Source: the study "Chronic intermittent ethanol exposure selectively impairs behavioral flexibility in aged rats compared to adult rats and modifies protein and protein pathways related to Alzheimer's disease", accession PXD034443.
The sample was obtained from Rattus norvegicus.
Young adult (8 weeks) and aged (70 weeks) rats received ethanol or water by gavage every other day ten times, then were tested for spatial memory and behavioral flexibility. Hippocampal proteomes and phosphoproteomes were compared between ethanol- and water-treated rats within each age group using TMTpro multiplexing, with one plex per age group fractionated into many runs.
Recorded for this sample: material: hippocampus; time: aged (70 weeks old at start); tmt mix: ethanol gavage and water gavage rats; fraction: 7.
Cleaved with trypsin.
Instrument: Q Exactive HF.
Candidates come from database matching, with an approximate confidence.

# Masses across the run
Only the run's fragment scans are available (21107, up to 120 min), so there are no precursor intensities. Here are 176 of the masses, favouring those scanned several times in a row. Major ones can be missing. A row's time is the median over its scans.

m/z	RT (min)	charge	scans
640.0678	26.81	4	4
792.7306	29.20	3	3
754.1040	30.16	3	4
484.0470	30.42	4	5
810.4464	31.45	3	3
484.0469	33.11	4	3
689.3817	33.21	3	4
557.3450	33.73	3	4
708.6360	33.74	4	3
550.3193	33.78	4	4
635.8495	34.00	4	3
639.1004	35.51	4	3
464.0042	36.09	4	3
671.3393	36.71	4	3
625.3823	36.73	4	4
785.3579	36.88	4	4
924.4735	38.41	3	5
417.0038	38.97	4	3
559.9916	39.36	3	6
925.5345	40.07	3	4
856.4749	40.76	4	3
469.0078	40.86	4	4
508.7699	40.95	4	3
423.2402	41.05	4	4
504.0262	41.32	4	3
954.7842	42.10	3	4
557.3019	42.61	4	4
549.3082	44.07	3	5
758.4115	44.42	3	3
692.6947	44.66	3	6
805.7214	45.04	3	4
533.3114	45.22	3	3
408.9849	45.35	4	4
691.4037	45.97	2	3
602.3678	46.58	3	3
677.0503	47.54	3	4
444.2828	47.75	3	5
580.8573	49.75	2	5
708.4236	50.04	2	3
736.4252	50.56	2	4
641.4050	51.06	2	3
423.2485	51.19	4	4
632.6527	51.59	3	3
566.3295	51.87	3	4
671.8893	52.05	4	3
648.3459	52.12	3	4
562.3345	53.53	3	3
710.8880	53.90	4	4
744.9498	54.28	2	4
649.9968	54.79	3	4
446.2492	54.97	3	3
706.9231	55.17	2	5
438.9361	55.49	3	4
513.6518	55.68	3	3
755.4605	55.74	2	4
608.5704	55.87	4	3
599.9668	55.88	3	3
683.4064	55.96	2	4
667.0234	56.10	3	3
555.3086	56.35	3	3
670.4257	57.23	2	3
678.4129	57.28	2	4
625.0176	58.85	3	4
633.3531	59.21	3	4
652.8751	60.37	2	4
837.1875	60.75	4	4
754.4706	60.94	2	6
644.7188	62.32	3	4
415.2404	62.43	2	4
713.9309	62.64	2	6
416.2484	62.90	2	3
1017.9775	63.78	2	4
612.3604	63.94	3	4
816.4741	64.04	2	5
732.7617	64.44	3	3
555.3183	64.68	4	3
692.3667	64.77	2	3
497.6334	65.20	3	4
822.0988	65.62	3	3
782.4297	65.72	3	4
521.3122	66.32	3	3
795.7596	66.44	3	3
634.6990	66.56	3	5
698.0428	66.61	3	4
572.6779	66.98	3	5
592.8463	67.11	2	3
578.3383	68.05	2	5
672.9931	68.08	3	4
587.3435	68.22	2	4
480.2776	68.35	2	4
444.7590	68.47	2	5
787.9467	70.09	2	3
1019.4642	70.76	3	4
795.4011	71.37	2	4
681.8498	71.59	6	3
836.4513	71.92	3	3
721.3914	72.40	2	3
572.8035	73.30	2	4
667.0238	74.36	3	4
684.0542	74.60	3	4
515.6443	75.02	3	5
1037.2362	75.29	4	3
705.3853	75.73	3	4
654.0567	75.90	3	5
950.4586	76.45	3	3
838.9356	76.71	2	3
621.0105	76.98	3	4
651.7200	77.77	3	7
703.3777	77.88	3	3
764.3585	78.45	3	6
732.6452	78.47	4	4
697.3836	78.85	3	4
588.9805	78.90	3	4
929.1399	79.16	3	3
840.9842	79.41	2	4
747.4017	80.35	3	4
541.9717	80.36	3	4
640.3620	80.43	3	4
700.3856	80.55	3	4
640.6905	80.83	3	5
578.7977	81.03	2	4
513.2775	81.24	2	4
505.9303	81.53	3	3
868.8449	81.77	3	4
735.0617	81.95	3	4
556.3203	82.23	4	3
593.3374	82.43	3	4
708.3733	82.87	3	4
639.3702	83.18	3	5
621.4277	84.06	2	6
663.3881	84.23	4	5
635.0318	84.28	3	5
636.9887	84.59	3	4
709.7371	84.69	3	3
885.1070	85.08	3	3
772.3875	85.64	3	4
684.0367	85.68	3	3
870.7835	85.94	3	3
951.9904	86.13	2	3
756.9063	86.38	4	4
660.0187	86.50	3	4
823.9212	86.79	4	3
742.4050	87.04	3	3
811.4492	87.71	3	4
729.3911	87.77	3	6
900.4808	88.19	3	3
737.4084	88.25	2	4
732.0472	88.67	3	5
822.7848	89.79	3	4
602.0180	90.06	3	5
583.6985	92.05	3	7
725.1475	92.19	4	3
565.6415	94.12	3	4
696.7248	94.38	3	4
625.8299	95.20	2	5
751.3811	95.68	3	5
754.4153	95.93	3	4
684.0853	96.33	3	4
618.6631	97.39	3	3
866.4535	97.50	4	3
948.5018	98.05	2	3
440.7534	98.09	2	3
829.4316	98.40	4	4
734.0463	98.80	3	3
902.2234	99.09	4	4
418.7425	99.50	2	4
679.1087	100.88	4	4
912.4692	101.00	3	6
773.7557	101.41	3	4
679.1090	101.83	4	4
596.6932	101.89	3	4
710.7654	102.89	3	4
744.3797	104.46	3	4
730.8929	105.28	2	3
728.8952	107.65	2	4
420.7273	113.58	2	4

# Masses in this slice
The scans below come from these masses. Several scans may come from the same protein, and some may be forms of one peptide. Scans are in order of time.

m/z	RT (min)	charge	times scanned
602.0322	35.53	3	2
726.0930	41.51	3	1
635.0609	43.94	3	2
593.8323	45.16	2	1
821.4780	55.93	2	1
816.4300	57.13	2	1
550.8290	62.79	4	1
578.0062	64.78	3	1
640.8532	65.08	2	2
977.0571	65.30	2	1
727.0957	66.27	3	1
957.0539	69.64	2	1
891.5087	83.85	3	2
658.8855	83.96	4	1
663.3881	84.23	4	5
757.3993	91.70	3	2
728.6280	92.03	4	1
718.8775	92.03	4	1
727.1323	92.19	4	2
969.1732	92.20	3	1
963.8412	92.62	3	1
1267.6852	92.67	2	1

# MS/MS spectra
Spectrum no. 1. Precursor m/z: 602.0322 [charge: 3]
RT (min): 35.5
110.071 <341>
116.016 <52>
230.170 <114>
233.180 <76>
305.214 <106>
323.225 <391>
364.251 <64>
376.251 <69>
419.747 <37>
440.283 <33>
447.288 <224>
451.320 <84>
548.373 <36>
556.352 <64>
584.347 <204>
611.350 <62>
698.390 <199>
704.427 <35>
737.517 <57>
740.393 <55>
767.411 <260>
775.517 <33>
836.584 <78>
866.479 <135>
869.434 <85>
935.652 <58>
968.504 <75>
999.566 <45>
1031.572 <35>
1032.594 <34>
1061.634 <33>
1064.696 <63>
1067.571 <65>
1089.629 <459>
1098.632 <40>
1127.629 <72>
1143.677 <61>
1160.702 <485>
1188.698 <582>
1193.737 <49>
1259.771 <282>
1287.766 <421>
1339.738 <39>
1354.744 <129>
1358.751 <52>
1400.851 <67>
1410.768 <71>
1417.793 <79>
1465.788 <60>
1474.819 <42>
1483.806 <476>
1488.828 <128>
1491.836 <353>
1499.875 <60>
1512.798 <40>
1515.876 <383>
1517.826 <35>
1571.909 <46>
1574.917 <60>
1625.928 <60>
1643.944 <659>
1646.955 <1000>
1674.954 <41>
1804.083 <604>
Matches:
1. [+304.2071]-K[+304.2071]VVEEC[+57.0215]K[+304.2071] 0.90
Protein: Kinesin-associated protein 3 (Kifap3, A0A0G2K0P1)
Peaks accounted for:
451.320  y1
611.350  y2
740.393  y3
869.434  y4
968.504  y5
1067.571  y6
737.517  b1
836.584  b2
935.652  b3
1064.696  b4
1193.737  b5
1804.083  p
305.214  whole tag

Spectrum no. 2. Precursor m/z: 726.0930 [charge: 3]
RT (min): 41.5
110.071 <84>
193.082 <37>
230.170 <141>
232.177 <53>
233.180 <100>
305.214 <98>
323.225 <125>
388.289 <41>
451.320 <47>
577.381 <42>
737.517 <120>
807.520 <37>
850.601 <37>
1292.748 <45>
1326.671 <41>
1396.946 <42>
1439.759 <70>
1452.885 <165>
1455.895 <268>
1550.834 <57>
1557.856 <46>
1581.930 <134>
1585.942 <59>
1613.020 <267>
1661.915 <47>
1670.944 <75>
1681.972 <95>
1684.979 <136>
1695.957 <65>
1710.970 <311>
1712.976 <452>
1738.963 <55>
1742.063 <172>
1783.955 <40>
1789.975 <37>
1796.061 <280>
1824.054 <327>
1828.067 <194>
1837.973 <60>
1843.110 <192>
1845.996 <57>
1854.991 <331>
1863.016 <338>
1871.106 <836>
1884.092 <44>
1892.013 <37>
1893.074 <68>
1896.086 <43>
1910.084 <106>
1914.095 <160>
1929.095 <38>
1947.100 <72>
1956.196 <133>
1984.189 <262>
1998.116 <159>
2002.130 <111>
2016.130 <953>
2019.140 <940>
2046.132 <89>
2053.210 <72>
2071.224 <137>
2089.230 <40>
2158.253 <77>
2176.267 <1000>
Matches:
1. [+304.2071]-K[+304.2071]LNK[+304.2071]TDEEISS 0.99
Protein: Syntaxin-binding protein 1 (Stxbp1, P61765)
Peaks accounted for:
193.082  y2
1326.671  y9
1439.759  y10
737.517  b1
850.601  b2
1396.946  b4
1613.020  b6
1742.063  b7
1871.106  b8
1984.189  b9
2071.224  b10
2053.210  b10-18
1843.110  a8
1956.196  a9
2176.267  p
305.214  whole tag

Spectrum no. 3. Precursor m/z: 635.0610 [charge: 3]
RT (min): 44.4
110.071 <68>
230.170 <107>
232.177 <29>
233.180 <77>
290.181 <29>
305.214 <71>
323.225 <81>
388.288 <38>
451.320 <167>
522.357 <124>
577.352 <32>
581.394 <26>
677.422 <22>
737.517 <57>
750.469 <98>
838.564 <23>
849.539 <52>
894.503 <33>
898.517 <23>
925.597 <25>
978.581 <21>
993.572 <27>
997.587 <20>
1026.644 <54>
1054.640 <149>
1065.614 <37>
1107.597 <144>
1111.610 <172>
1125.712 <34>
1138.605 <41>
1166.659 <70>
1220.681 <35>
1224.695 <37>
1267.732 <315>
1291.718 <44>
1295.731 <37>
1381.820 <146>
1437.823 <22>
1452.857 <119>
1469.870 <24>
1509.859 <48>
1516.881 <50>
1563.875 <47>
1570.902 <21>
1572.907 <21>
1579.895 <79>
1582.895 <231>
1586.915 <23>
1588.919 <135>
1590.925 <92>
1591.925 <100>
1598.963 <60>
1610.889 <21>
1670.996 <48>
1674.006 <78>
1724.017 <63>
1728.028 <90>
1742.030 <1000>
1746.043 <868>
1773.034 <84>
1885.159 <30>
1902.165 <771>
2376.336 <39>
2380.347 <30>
Matches:
1. [+304.2071]-K[+304.2071]TSEVDLAK[+304.2071] 0.99
Protein: Programmed cell death 6-interacting protein (Pdcd6ip, Q9QZA2)
Peaks accounted for:
451.320  y1
522.357  y2
750.469  y4
849.539  y5
978.581  y6
1065.614  y7
1166.659  y8
737.517  b1
838.564  b2
925.597  b3
1054.640  b4
577.352  b5^2
1381.820  b7
1452.857  b8
1026.644  a4
305.214  whole tag

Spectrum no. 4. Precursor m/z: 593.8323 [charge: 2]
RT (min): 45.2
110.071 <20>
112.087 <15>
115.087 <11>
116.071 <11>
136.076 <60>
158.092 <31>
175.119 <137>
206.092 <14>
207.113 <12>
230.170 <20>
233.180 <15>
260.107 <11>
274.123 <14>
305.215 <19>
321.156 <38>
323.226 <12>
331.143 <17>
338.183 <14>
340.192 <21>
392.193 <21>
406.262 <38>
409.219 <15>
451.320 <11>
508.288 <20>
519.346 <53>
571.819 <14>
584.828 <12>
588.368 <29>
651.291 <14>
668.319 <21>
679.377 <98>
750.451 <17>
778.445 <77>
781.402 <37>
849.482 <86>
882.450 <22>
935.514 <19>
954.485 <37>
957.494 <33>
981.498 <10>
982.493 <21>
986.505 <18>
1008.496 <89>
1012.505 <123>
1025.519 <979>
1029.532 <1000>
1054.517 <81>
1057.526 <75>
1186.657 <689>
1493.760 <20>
Matches:
1. [+304.2071]-TIC[+57.0215]VAYR 0.99
Protein: Plasma membrane calcium-transporting ATPase 2 (Atp2b2, P11506)
Peaks accounted for:
175.119  y1
338.183  y2
409.219  y3
508.288  y4
668.319  y5
781.402  y6
406.262  b1
519.346  b2
679.377  b3
778.445  b4
849.482  b5
158.092  y1-17
321.156  y2-17
392.193  y3-17
651.291  y5-17
750.451  a4
584.828  p-18^2
1186.657  p
112.087  Imm-R-17
136.076  Imm-Y
305.215  whole tag

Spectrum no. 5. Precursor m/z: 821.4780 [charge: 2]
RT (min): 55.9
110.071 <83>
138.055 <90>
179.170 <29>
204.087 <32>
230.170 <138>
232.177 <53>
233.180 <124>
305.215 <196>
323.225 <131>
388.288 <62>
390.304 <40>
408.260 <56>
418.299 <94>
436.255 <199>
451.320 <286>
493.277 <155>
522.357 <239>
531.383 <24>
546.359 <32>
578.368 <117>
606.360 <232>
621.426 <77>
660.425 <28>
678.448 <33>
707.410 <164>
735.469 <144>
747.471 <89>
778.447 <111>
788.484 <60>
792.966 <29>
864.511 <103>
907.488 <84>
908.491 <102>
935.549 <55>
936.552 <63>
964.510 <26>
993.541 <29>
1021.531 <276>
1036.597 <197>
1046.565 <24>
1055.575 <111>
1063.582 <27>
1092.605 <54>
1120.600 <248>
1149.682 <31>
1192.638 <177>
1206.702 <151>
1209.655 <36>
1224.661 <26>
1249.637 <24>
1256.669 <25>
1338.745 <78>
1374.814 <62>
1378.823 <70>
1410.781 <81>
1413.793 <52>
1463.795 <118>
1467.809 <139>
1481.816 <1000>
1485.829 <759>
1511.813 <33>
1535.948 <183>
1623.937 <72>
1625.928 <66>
Matches:
1. [+304.2071]-IQAMSEVQK[+304.2071] 0.90
Protein: CBFA2/RUNX1 partner transcriptional co-repressor 2 (Cbfa2t2, A0ABK0M6K1)
Peaks accounted for:
451.320  y1
678.448  y3
1224.661  y8
418.299  b1
546.359  b2
964.510  b6
1063.582  b7
390.304  a1
305.215  whole tag

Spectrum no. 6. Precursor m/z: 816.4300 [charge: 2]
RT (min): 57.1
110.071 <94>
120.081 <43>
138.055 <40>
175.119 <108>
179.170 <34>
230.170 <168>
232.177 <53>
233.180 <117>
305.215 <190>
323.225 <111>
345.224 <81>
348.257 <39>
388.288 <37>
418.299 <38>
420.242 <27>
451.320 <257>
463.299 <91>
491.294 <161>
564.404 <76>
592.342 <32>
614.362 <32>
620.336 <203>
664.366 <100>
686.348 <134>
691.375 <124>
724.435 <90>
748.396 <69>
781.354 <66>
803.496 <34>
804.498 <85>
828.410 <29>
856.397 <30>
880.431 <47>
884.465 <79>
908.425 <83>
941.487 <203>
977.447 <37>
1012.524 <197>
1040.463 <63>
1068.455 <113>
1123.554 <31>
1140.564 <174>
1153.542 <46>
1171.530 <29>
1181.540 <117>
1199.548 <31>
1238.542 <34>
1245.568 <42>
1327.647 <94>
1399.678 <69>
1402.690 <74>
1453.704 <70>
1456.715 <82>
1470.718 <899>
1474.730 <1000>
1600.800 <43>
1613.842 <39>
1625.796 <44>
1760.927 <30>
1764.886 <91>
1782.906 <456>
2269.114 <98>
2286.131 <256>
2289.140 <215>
Matches:
1. [+304.2071]-WEAGC[+57.0215]C[+57.0215]LK[+304.2071] 0.99
Protein: Deoxyribonuclease TATDN1 (Tatdn1, A0A8I6AHP3)
Peaks accounted for:
451.320  y1
564.404  y2
724.435  y3
884.465  y4
941.487  y5
1012.524  y6
491.294  b1
620.336  b2
691.375  b3
748.396  b4
908.425  b5
1068.455  b6
1181.540  b7
1123.554  y7-18
463.299  a1
592.342  a2
880.431  a5
1040.463  a6
1153.542  a7
305.215  whole tag

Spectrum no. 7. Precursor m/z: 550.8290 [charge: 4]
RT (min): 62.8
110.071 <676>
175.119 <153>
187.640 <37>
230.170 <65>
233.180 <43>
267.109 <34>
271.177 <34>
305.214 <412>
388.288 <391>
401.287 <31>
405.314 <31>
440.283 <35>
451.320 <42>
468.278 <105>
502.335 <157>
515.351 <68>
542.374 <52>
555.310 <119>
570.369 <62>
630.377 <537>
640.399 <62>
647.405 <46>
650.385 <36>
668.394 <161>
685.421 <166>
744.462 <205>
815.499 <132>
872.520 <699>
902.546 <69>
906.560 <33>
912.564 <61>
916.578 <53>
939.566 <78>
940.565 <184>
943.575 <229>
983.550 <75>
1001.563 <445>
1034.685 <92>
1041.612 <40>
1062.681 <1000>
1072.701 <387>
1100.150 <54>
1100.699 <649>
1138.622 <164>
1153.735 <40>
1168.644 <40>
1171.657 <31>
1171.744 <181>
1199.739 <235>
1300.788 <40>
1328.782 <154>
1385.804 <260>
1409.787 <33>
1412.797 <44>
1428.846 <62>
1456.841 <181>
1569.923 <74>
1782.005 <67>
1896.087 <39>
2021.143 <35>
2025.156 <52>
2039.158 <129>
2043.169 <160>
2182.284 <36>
Matches:
1. [+304.2071]-PLDK[+304.2071]HEGALETLLR 0.99
Protein: Programmed cell death 6-interacting protein (Pdcd6ip, Q9QZA2)
Peaks accounted for:
175.119  y1
401.287  y3
502.335  y4
744.462  y6
815.499  y7
872.520  y8
1001.563  y9
1138.622  y10
515.351  b2
630.377  b3
1062.681  b4
1199.739  b5
1328.782  b6
1385.804  b7
1456.841  b8
1569.923  b9
271.177  y2-17
983.550  y9-18
1782.005  b11-18
1896.087  b12-17
1034.685  a4
1171.744  a5
1300.788  a6
1428.846  a8
267.109  internal HE
542.374  internal K[+304.2071]H-28
570.369  internal K[+304.2071]H
110.071  Imm-H
305.214  whole tag

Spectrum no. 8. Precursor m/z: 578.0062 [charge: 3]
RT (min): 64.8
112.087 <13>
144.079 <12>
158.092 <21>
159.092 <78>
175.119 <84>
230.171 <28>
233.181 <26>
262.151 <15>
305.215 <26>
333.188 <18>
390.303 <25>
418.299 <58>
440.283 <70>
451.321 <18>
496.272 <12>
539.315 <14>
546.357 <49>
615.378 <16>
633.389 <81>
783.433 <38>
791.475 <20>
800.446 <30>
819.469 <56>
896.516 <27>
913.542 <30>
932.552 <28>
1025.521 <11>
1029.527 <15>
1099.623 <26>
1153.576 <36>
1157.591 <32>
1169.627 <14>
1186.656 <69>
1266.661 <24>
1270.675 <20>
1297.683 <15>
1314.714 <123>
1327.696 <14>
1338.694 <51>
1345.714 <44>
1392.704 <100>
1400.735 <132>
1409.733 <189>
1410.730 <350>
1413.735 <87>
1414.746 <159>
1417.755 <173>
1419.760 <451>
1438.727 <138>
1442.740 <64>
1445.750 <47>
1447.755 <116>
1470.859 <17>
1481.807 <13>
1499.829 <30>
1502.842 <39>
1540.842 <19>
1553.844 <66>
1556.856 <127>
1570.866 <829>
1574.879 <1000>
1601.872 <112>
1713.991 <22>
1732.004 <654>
Matches: not identified

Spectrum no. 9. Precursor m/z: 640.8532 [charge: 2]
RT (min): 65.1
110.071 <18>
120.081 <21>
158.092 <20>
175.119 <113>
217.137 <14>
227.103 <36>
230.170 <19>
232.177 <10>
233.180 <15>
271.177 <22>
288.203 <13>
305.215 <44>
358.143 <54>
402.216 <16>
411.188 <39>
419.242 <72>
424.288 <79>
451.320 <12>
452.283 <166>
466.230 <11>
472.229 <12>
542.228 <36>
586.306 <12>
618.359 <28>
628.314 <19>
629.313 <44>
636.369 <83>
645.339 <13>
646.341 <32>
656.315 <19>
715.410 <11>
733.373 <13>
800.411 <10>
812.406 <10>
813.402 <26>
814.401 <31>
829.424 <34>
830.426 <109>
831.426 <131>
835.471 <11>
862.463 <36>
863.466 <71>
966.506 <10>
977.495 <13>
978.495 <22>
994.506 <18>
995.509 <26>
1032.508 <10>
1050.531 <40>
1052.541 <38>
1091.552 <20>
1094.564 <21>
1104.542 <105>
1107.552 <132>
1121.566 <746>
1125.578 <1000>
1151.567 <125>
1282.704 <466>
Matches:
1. [+304.2071]-FPSPEMIR 0.99
Protein: Secretogranin-2 (Scg2, P10362)
Peaks accounted for:
175.119  y1
288.203  y2
419.242  y3
645.339  y5
829.424  y7
452.283  b1
636.369  b3
862.463  b5
158.092  y1-17
271.177  y2-17
402.216  y3-17
628.314  y5-17
618.359  b3-18
715.410  b4-18
424.288  a1
120.081  Imm-F
305.215  whole tag

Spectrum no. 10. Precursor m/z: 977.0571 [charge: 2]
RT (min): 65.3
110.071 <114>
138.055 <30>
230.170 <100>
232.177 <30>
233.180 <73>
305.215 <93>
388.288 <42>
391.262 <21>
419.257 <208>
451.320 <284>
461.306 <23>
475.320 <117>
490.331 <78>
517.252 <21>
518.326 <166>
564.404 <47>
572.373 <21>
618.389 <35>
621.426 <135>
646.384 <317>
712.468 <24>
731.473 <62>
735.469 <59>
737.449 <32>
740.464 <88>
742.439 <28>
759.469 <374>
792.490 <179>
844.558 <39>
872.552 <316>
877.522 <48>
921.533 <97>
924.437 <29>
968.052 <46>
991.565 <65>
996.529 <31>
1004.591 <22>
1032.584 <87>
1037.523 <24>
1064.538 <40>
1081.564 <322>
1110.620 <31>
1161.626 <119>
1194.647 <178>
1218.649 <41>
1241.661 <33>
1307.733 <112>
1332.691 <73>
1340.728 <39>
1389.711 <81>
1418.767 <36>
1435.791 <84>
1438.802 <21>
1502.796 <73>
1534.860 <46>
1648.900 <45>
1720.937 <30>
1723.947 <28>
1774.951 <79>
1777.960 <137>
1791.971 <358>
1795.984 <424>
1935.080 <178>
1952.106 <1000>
Matches:
1. [+304.2071]-NVQLIC[+57.0215]EGNGLK[+304.2071] 0.99
Protein: Kinesin-associated protein 3 (Kifap3, A0A0G2K0P1)
Peaks accounted for:
451.320  y1
564.404  y2
621.426  y3
735.469  y4
792.490  y5
921.533  y6
1081.564  y7
1194.647  y8
1307.733  y9
1435.791  y10
1534.860  y11
419.257  b1
518.326  b2
646.384  b3
759.469  b4
872.552  b5
1032.584  b6
1161.626  b7
1218.649  b8
1332.691  b9
1389.711  b10
1502.796  b11
1064.538  y7-17
1418.767  y10-17
742.439  b4-17
391.262  a1
490.331  a2
618.389  a3
731.473  a4
844.558  a5
1004.591  a6
968.052  p-18^2
305.215  whole tag

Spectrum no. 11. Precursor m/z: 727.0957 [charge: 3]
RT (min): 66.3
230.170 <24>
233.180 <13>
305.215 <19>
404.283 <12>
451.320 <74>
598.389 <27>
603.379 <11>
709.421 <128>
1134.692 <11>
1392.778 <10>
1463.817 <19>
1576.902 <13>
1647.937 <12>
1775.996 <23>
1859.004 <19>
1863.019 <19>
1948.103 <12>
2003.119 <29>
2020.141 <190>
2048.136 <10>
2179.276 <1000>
Matches:
1. [+304.2071]-VQALAEETAQNLK[+304.2071]R 0.90
Protein: Exocyst complex component 8 (Exoc8, O54924)
Peaks accounted for:
1134.692  y7
1392.778  y9
1463.817  y10
1576.902  y11
1647.937  y12
1775.996  y13
404.283  b1
603.379  b3
2179.276  p
305.215  whole tag

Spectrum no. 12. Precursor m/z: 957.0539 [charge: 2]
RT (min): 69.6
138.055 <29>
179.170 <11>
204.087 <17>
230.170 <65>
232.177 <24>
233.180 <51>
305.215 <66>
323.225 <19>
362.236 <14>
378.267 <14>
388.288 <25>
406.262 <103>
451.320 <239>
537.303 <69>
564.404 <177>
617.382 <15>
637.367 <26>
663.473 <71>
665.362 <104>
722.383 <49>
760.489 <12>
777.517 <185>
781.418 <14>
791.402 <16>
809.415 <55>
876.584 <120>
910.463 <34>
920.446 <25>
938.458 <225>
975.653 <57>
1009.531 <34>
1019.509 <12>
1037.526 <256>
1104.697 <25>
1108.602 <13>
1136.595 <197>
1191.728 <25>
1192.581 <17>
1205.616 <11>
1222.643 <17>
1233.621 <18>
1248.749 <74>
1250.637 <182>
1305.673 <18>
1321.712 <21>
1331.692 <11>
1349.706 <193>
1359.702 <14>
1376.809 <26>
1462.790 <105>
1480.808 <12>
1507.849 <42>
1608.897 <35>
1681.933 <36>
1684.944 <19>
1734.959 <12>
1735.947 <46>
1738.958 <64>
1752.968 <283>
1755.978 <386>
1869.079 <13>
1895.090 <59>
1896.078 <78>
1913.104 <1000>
Matches:
1. [+304.2071]-TMQGSEVVNVLK[+304.2071] 0.99
Protein: Programmed cell death 6-interacting protein (Pdcd6ip, Q9QZA2)
Peaks accounted for:
451.320  y1
564.404  y2
663.473  y3
777.517  y4
876.584  y5
975.653  y6
1104.697  y7
1191.728  y8
1248.749  y9
1376.809  y10
1507.849  y11
406.262  b1
537.303  b2
665.362  b3
722.383  b4
809.415  b5
938.458  b6
1037.526  b7
1136.595  b8
1250.637  b9
1349.706  b10
1462.790  b11
760.489  y4-17
791.402  b5-18
920.446  b6-18
1019.509  b7-18
1233.621  b9-17
1331.692  b10-18
378.267  a1
637.367  a3
781.418  a5
910.463  a6
1009.531  a7
1108.602  a8
1222.643  a9
1321.712  a10
1913.104  p
305.215  whole tag

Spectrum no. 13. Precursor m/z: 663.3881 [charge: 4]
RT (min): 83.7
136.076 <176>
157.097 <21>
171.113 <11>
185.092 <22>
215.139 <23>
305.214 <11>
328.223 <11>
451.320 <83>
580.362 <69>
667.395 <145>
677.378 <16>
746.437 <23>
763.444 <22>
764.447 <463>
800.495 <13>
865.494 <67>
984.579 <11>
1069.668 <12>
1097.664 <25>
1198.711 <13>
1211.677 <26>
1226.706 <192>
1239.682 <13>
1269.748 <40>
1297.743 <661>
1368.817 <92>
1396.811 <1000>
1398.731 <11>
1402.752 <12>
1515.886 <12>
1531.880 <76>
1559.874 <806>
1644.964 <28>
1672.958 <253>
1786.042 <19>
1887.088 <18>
Matches:
1. [+304.2071]-REPLPSLEAVYLITPSEK[+304.2071] 0.99
Protein: Syntaxin-binding protein 1 (Stxbp1, P61765)
Peaks accounted for:
451.320  y1
580.362  y2
667.395  y3
764.447  y4
865.494  y5
800.495  b4
984.579  b6
1097.664  b7
1226.706  b8
1297.743  b9
1396.811  b10
1559.874  b11
1672.958  b12
1786.042  b13
1887.088  b14
746.437  y4-18
1069.668  a7
1198.711  a8
1269.748  a9
1368.817  a10
1531.880  a11
1644.964  a12
157.097  internal PS-28
171.113  internal AV
185.092  internal PS
215.139  internal IT
328.223  internal LIT
136.076  Imm-Y
305.214  whole tag

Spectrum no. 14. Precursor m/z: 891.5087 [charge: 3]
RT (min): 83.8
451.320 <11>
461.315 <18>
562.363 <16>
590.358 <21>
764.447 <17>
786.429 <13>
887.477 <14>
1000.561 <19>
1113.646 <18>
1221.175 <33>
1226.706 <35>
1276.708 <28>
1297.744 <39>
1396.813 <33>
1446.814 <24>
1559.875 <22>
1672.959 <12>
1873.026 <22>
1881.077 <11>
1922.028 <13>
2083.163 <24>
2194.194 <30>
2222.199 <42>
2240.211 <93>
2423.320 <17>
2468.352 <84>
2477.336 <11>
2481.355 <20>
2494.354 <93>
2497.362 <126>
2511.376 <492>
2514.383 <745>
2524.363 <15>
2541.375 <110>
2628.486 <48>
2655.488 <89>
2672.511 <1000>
Matches:
1. [+304.2071]-REPLPSLEAVYLITPSEK[+304.2071] with a sodium ion in place of a proton (+21.982 Da); the site is not settled 0.40
Protein: Syntaxin-binding protein 1 (Stxbp1, P61765), if the peptide is right
Peaks accounted for:
451.320  y1
786.429  y4
887.477  y5
1000.561  y6
1113.646  y7
1276.708  y8
1446.814  y10
1873.026  y14
2083.163  y16
461.315  b1
590.358  b2
1226.706  b8
1297.744  b9
1396.813  b10
1559.875  b11
1672.959  b12
2222.199  b17
2194.194  y17-18
562.363  a2
2672.511  p

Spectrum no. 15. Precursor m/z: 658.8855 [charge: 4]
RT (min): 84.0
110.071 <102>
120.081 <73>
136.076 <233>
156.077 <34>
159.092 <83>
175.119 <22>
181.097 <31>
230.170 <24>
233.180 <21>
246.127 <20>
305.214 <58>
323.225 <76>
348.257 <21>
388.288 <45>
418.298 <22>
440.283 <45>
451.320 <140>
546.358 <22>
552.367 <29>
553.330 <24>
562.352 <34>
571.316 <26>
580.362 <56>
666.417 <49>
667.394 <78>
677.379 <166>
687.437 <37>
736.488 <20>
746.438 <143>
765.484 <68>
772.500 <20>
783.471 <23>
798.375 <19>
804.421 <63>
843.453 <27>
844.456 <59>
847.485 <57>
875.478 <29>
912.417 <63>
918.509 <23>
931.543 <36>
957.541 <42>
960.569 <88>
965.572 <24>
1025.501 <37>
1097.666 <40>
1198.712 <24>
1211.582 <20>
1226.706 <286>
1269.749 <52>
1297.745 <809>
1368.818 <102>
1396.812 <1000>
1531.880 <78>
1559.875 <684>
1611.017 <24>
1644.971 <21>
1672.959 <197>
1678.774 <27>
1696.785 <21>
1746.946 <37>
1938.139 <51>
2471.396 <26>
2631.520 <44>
Matches:
1. [+304.2071]-REPLPSLEAVYLIT[-18.0106]PSEK[+304.2071] 0.45
2. [+304.2071]-REPLPSLEAVYLITPS[-18.0106]EK[+304.2071] 0.30
Same sequence; the site is what is uncertain.
Protein: Syntaxin-binding protein 1 (Stxbp1, P61765), if the peptide is right
Peaks accounted for (first sequence):
451.320  y1
580.362  y2
667.394  y3
847.485  y5
960.569  y6
1097.666  b7
1226.706  b8
1297.745  b9
1396.812  b10
1559.875  b11
1672.959  b12
562.352  y2-18
746.438  y4-18
783.471  b4-17
1198.712  a8
1269.749  a9
1368.818  a10
1531.880  a11
1644.971  a12
181.097  internal T[-18.0106]P
136.076  Imm-Y
305.214  whole tag

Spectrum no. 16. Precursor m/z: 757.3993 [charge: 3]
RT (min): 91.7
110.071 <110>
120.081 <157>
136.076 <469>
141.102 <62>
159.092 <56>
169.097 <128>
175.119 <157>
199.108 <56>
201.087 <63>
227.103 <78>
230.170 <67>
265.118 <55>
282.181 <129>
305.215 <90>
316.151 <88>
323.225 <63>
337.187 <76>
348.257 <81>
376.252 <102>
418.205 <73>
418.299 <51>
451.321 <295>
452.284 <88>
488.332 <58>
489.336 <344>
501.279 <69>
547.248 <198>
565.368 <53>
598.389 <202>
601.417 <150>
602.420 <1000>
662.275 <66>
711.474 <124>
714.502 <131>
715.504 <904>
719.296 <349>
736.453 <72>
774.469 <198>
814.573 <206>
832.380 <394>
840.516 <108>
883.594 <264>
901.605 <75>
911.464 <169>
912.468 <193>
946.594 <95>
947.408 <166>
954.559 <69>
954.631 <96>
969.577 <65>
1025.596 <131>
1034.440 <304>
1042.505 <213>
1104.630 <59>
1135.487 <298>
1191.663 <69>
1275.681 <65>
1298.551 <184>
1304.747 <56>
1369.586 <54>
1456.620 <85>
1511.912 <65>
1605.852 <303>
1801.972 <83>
Matches:
1. [+304.2071]-ALILVSAYTSDLGDENER 0.99
Protein: Serine hydrolase RBBP9 (Rbbp9, O88350)
Peaks accounted for:
175.119  y1
418.205  y3
547.248  y4
662.275  y5
719.296  y6
832.380  y7
947.408  y8
1034.440  y9
1135.487  y10
1298.551  y11
1369.586  y12
1456.620  y13
376.252  b1
489.336  b2
602.420  b3
715.504  b4
814.573  b5
901.605  b6
265.118  y4-18^2
883.594  b6-18
954.631  b7-18
348.257  a1
316.151  internal SDL
136.076  Imm-Y
305.215  whole tag

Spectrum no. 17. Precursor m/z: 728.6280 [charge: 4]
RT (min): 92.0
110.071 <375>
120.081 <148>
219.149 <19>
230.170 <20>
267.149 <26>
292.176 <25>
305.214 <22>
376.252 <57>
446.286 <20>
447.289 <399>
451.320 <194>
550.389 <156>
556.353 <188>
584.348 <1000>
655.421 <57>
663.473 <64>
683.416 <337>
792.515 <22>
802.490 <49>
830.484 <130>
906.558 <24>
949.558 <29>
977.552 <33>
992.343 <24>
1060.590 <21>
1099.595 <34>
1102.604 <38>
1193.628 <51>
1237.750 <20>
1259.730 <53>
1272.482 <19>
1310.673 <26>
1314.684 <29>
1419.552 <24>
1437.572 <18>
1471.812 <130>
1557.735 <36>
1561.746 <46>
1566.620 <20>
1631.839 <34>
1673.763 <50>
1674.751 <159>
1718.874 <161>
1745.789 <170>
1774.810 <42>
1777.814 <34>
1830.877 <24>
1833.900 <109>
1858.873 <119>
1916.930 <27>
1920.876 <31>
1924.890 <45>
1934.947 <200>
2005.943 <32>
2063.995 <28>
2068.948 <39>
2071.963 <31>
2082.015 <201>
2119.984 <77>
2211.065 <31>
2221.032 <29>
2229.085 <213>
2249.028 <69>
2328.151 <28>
Matches:
1. [+304.2071]-AAHVFFTDSC[+57.0215]PDALFNELVK[+304.2071] with a sodium ion in place of a proton (+21.982 Da); the site is not settled 0.90
Protein: Syntaxin-binding protein 1 (Stxbp1, P61765)
Peaks accounted for:
451.320  y1
550.389  y2
663.473  y3
792.515  y4
906.558  y5
1237.750  y8
1471.812  y10
1631.839  y11
1718.874  y12
1833.900  y13
1934.947  y14
2082.015  y15
2229.085  y16
2328.151  y17
376.252  b1
447.289  b2
584.348  b3
683.416  b4
830.484  b5
977.552  b6
1193.628  b8
1674.751  b12
1745.789  b13
1858.873  b14
2005.943  b15
2119.984  b16
2249.028  b17
1916.930  y14-18
2063.995  y15-18
2211.065  y16-18
1060.590  b7-18
556.353  a3
655.421  a4
802.490  a5
949.558  a6
1830.877  a14
2221.032  a17
110.071  Imm-H
120.081  Imm-F
305.214  whole tag

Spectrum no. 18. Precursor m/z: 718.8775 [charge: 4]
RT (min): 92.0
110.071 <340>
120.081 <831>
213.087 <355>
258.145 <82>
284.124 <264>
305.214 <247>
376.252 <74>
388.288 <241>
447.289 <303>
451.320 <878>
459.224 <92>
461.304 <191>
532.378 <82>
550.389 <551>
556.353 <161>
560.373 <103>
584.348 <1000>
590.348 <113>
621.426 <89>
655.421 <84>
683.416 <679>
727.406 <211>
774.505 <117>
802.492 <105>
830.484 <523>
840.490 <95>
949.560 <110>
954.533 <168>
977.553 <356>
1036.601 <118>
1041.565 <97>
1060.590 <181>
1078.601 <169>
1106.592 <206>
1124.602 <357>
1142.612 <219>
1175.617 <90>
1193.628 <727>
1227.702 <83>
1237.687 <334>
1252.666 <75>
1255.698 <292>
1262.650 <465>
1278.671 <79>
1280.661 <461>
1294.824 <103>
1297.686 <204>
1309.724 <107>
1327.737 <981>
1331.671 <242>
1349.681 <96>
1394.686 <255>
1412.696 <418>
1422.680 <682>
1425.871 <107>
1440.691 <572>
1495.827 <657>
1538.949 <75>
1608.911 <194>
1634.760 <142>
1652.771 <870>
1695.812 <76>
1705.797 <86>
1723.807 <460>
Relative to scan 17, the neutral mass is about 39.00 Da lighter. Recurring here: that scan's b2, b3, b4, b5, b6, b8, y1 and y2.
Matches:
1. [+304.2071]-AAHVFFTDSC[+57.0215]PDALFN[-17.0265]ELVK[+304.2071] 0.70
Protein: Syntaxin-binding protein 1 (Stxbp1, P61765), if the peptide is right
Peaks accounted for:
451.320  y1
550.389  y2
1036.601  y6
376.252  b1
447.289  b2
584.348  b3
683.416  b4
830.484  b5
977.553  b6
1078.601  b7
1193.628  b8
1280.661  b9
1440.691  b10
1652.771  b12
1723.807  b13
532.378  y2-18
774.505  y4-18
1060.590  b7-18
1175.617  b8-18
1262.650  b9-18
1422.680  b10-18
1634.760  b12-18
1705.797  b13-18
556.353  a3
655.421  a4
802.492  a5
949.560  a6
1252.666  a9
1412.696  a10
1695.812  a13
213.087  internal PD
284.124  internal PDA
110.071  Imm-H
120.081  Imm-F
305.214  whole tag

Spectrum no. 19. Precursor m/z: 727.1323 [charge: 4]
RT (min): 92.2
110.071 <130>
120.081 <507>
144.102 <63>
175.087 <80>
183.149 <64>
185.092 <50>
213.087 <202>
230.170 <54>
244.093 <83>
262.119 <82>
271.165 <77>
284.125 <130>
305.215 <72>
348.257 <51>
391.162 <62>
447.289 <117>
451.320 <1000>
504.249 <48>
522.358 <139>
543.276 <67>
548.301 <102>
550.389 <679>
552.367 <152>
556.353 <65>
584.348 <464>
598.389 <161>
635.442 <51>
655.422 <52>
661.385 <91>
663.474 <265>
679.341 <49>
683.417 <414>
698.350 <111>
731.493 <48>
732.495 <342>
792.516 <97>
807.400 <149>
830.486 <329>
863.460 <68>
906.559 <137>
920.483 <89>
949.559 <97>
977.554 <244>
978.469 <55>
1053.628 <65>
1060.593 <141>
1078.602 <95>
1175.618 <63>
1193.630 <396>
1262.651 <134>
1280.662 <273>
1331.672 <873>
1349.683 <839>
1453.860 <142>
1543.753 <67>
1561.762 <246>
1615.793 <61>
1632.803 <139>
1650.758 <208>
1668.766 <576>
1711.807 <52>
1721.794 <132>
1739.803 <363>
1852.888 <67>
Relative to scan 17, this peptide measures about 5.98 Da lighter. Recurring here: scan 17's b5, b6, b8, y1, y2, y3, y4 and y5. Moved by the same mass: scan 17's b12 to 1668.766, b13 to 1739.803, b14 to 1852.888.
Matches:
1. [+304.2071]-AAHVFFTDSC[+57.0215]P[+15.9949]DALFNELVK[+304.2071] 0.75
Protein: Syntaxin-binding protein 1 (Stxbp1, P61765), if the peptide is right
Peaks accounted for:
451.320  y1
550.389  y2
663.474  y3
792.516  y4
906.559  y5
1053.628  y6
447.289  b2
584.348  b3
683.417  b4
830.486  b5
977.554  b6
1078.602  b7
1193.630  b8
1280.662  b9
1668.766  b12
1739.803  b13
1852.888  b14
1060.593  b7-18
1175.618  b8-18
1262.651  b9-18
1650.758  b12-18
1721.794  b13-18
348.257  a1
556.353  a3
655.422  a4
949.559  a6
1711.807  a13
244.093  internal NE
262.119  internal FN
391.162  internal FNE
504.249  internal LFNE
110.071  Imm-H
120.081  Imm-F
305.215  whole tag

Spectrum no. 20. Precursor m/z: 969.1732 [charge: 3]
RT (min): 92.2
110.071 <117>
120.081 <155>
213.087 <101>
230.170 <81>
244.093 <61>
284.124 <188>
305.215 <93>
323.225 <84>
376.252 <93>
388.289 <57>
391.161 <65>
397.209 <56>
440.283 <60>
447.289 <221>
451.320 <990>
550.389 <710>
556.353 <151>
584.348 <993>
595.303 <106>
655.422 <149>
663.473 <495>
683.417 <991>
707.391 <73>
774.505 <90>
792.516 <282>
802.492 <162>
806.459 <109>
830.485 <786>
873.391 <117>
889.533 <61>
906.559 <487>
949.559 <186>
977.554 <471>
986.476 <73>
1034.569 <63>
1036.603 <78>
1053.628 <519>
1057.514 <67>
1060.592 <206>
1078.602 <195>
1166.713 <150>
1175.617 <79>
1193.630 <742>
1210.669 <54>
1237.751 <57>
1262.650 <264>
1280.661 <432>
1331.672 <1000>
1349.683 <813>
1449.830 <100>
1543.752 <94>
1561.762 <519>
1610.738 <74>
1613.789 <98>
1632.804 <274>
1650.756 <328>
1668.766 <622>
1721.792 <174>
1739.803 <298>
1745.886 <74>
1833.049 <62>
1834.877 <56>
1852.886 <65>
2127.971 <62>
Against scan 17, this peptide measures about 5.99 Da lighter. Recurring here: that scan's b6, b8, y1, y2, y3, y4, y5 and y8. Moved by the same mass: scan 17's b12 to 1668.766, b13 to 1739.803, b14 to 1852.886.
Matches:
1. [+304.2071]-AAHVFFTDSC[+57.0215]P[+15.9949]DALFNELVK[+304.2071] 0.75
Protein: Syntaxin-binding protein 1 (Stxbp1, P61765), if the peptide is right
Peaks accounted for:
451.320  y1
550.389  y2
663.473  y3
792.516  y4
906.559  y5
1053.628  y6
1166.713  y7
1237.751  y8
376.252  b1
447.289  b2
584.348  b3
683.417  b4
830.485  b5
977.554  b6
1078.602  b7
1193.630  b8
1280.661  b9
1668.766  b12
1739.803  b13
1852.886  b14
774.505  y4-18
889.533  y5-17
1036.603  y6-17
1060.592  b7-18
1175.617  b8-18
1262.650  b9-18
1650.756  b12-18
1721.792  b13-18
1834.877  b14-18
556.353  a3
655.422  a4
802.492  a5
949.559  a6
244.093  internal NE
391.161  internal FNE
110.071  Imm-H
120.081  Imm-F
305.215  whole tag

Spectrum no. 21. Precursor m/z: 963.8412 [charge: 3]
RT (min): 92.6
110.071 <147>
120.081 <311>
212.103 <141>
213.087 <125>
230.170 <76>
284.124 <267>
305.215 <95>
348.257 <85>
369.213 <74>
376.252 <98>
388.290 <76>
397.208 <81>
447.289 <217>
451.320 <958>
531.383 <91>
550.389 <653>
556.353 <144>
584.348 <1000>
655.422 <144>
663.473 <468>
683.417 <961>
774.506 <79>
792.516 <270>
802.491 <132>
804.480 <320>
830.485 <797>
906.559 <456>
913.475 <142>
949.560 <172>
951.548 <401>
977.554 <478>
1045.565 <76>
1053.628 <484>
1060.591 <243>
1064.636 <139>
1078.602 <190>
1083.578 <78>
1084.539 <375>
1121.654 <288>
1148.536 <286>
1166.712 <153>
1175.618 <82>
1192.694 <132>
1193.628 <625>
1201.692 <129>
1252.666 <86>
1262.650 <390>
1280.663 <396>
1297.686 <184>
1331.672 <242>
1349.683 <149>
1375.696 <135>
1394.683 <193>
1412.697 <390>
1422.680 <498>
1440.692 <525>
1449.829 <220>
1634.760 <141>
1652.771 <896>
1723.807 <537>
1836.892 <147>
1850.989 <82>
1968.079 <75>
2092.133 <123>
Compared with scan 17, this peptide measures about 21.98 Da lighter. Shared peaks include scan 17's b5, b6, b8, y1, y2, y3, y4 and y5. Shifted by that mass: scan 17's b12 to 1652.771, b13 to 1723.807, b14 to 1836.892, y10 to 1449.829.
Matches:
1. [+304.2071]-AAHVFFTDSC[+57.0215]PDALFNELVK[+304.2071] 0.99
Protein: Syntaxin-binding protein 1 (Stxbp1, P61765)
Peaks accounted for:
451.320  y1
550.389  y2
663.473  y3
792.516  y4
906.559  y5
1053.628  y6
1166.712  y7
1449.829  y10
376.252  b1
447.289  b2
584.348  b3
683.417  b4
830.485  b5
977.554  b6
1078.602  b7
1193.628  b8
1280.663  b9
1440.692  b10
1652.771  b12
1723.807  b13
1836.892  b14
774.506  y4-18
1060.591  b7-18
1175.618  b8-18
1262.650  b9-18
1422.680  b10-18
1634.760  b12-18
348.257  a1
556.353  a3
655.422  a4
802.491  a5
949.560  a6
1252.666  a9
1412.697  a10
213.087  internal PD
284.124  internal PDA
397.208  internal PDAL
110.071  Imm-H
120.081  Imm-F
305.215  whole tag

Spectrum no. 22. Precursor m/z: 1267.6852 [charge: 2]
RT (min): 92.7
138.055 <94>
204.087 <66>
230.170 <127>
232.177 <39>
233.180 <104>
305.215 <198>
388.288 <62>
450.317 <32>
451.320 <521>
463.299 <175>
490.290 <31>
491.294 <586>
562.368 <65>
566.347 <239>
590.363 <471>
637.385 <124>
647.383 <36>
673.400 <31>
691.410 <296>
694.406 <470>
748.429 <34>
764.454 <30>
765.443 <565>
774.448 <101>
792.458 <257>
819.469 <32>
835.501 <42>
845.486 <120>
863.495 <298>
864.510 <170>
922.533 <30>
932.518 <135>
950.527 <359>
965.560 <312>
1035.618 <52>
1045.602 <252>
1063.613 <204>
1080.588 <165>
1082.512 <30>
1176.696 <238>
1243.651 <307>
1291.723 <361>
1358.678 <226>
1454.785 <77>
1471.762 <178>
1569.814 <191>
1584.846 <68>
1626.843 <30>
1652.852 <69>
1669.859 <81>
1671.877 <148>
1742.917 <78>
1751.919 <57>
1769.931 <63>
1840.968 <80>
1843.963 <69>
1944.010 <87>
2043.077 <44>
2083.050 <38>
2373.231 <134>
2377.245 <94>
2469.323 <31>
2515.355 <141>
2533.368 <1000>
Matches:
1. [+304.2071]-WVTTASLLDYDTVAGADK[+304.2071] 0.99
Protein: Splicing factor 3B subunit 3 (Sf3b3, E9PT66)
Peaks accounted for:
451.320  y1
566.347  y2
637.385  y3
694.406  y4
765.443  y5
864.510  y6
965.560  y7
1080.588  y8
1243.651  y9
1358.678  y10
1471.762  y11
1584.846  y12
1671.877  y13
1742.917  y14
1843.963  y15
491.294  b1
590.363  b2
691.410  b3
792.458  b4
863.495  b5
950.527  b6
1063.613  b7
1176.696  b8
1291.723  b9
1454.785  b10
1569.814  b11
1769.931  b13
1840.968  b14
673.400  b3-18
774.448  b4-18
845.486  b5-18
932.518  b6-18
1045.602  b7-18
1652.852  b12-18
1751.919  b13-18
463.299  a1
562.368  a2
835.501  a5
922.533  a6
1035.618  a7
305.215  whole tag

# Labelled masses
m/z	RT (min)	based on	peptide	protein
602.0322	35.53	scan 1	[+304.2071]-K[+304.2071]VVEEC[+57.0215]K[+304.2071]	Kifap3
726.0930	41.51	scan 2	[+304.2071]-K[+304.2071]LNK[+304.2071]TDEEISS	Stxbp1
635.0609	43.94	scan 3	[+304.2071]-K[+304.2071]TSEVDLAK[+304.2071]	Pdcd6ip
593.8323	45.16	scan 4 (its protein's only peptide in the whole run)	[+304.2071]-TIC[+57.0215]VAYR	Atp2b2 (rests on one peptide)
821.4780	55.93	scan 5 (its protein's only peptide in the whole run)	[+304.2071]-IQAMSEVQK[+304.2071]	Cbfa2t2 (rests on one peptide)
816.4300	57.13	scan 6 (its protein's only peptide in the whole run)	[+304.2071]-WEAGC[+57.0215]C[+57.0215]LK[+304.2071]	Tatdn1 (rests on one peptide)
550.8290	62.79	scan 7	[+304.2071]-PLDK[+304.2071]HEGALETLLR	Pdcd6ip
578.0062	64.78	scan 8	unknown	-
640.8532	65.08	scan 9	[+304.2071]-FPSPEMIR	Scg2
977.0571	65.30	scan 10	[+304.2071]-NVQLIC[+57.0215]EGNGLK[+304.2071]	Kifap3
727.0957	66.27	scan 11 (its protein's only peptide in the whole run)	[+304.2071]-VQALAEETAQNLK[+304.2071]R	Exoc8 (rests on one peptide)
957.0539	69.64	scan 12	[+304.2071]-TMQGSEVVNVLK[+304.2071]	Pdcd6ip
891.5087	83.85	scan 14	[+304.2071]-REPLPSLEAVYLITPSEK[+304.2071] with a sodium ion in place of a proton (+21.982 Da) (unlocalised) (only a guess)	Stxbp1, if the peptide is right
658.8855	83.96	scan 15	[+304.2071]-REPLPSLEAVYLIT[-18.0106]PSEK[+304.2071] (only a guess)	Stxbp1, if the peptide is right
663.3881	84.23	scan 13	[+304.2071]-REPLPSLEAVYLITPSEK[+304.2071]	Stxbp1
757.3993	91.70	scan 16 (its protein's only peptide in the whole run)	[+304.2071]-ALILVSAYTSDLGDENER	Rbbp9 (rests on one peptide)
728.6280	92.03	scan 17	[+304.2071]-AAHVFFTDSC[+57.0215]PDALFNELVK[+304.2071] plus a sodium ion in place of a proton (+21.982 Da), site not determined	Stxbp1
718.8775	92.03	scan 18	[+304.2071]-AAHVFFTDSC[+57.0215]PDALFN[-17.0265]ELVK[+304.2071] (uncertain)	Stxbp1, if the peptide is right
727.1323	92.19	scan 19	[+304.2071]-AAHVFFTDSC[+57.0215]P[+15.9949]DALFNELVK[+304.2071] (uncertain)	Stxbp1, if the peptide is right
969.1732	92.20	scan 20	[+304.2071]-AAHVFFTDSC[+57.0215]P[+15.9949]DALFNELVK[+304.2071] (uncertain)	Stxbp1, if the peptide is right
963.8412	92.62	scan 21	[+304.2071]-AAHVFFTDSC[+57.0215]PDALFNELVK[+304.2071]	Stxbp1
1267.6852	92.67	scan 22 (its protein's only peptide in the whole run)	[+304.2071]-WVTTASLLDYDTVAGADK[+304.2071]	Sf3b3 (rests on one peptide)

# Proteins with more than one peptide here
- Scans 1 and 10: 2 peptides of Kinesin-associated protein 3 (Kifap3, A0A0G2K0P1). These scans cover residues 89-95 and 503-514 of its 838 residues.
- Scans 2, 13, 17 and 21: 3 peptides of Syntaxin-binding protein 1 (Stxbp1, P61765). These scans cover residues 65-82, 101-120 and 584-594 of its 594 residues. Scans 14, 15, 18, 19 and 20 may belong here too.
- Scans 3, 7 and 12: 3 peptides of Programmed cell death 6-interacting protein (Pdcd6ip, Q9QZA2). These scans cover residues 11-19, 57-70 and 547-558 of its 873 residues.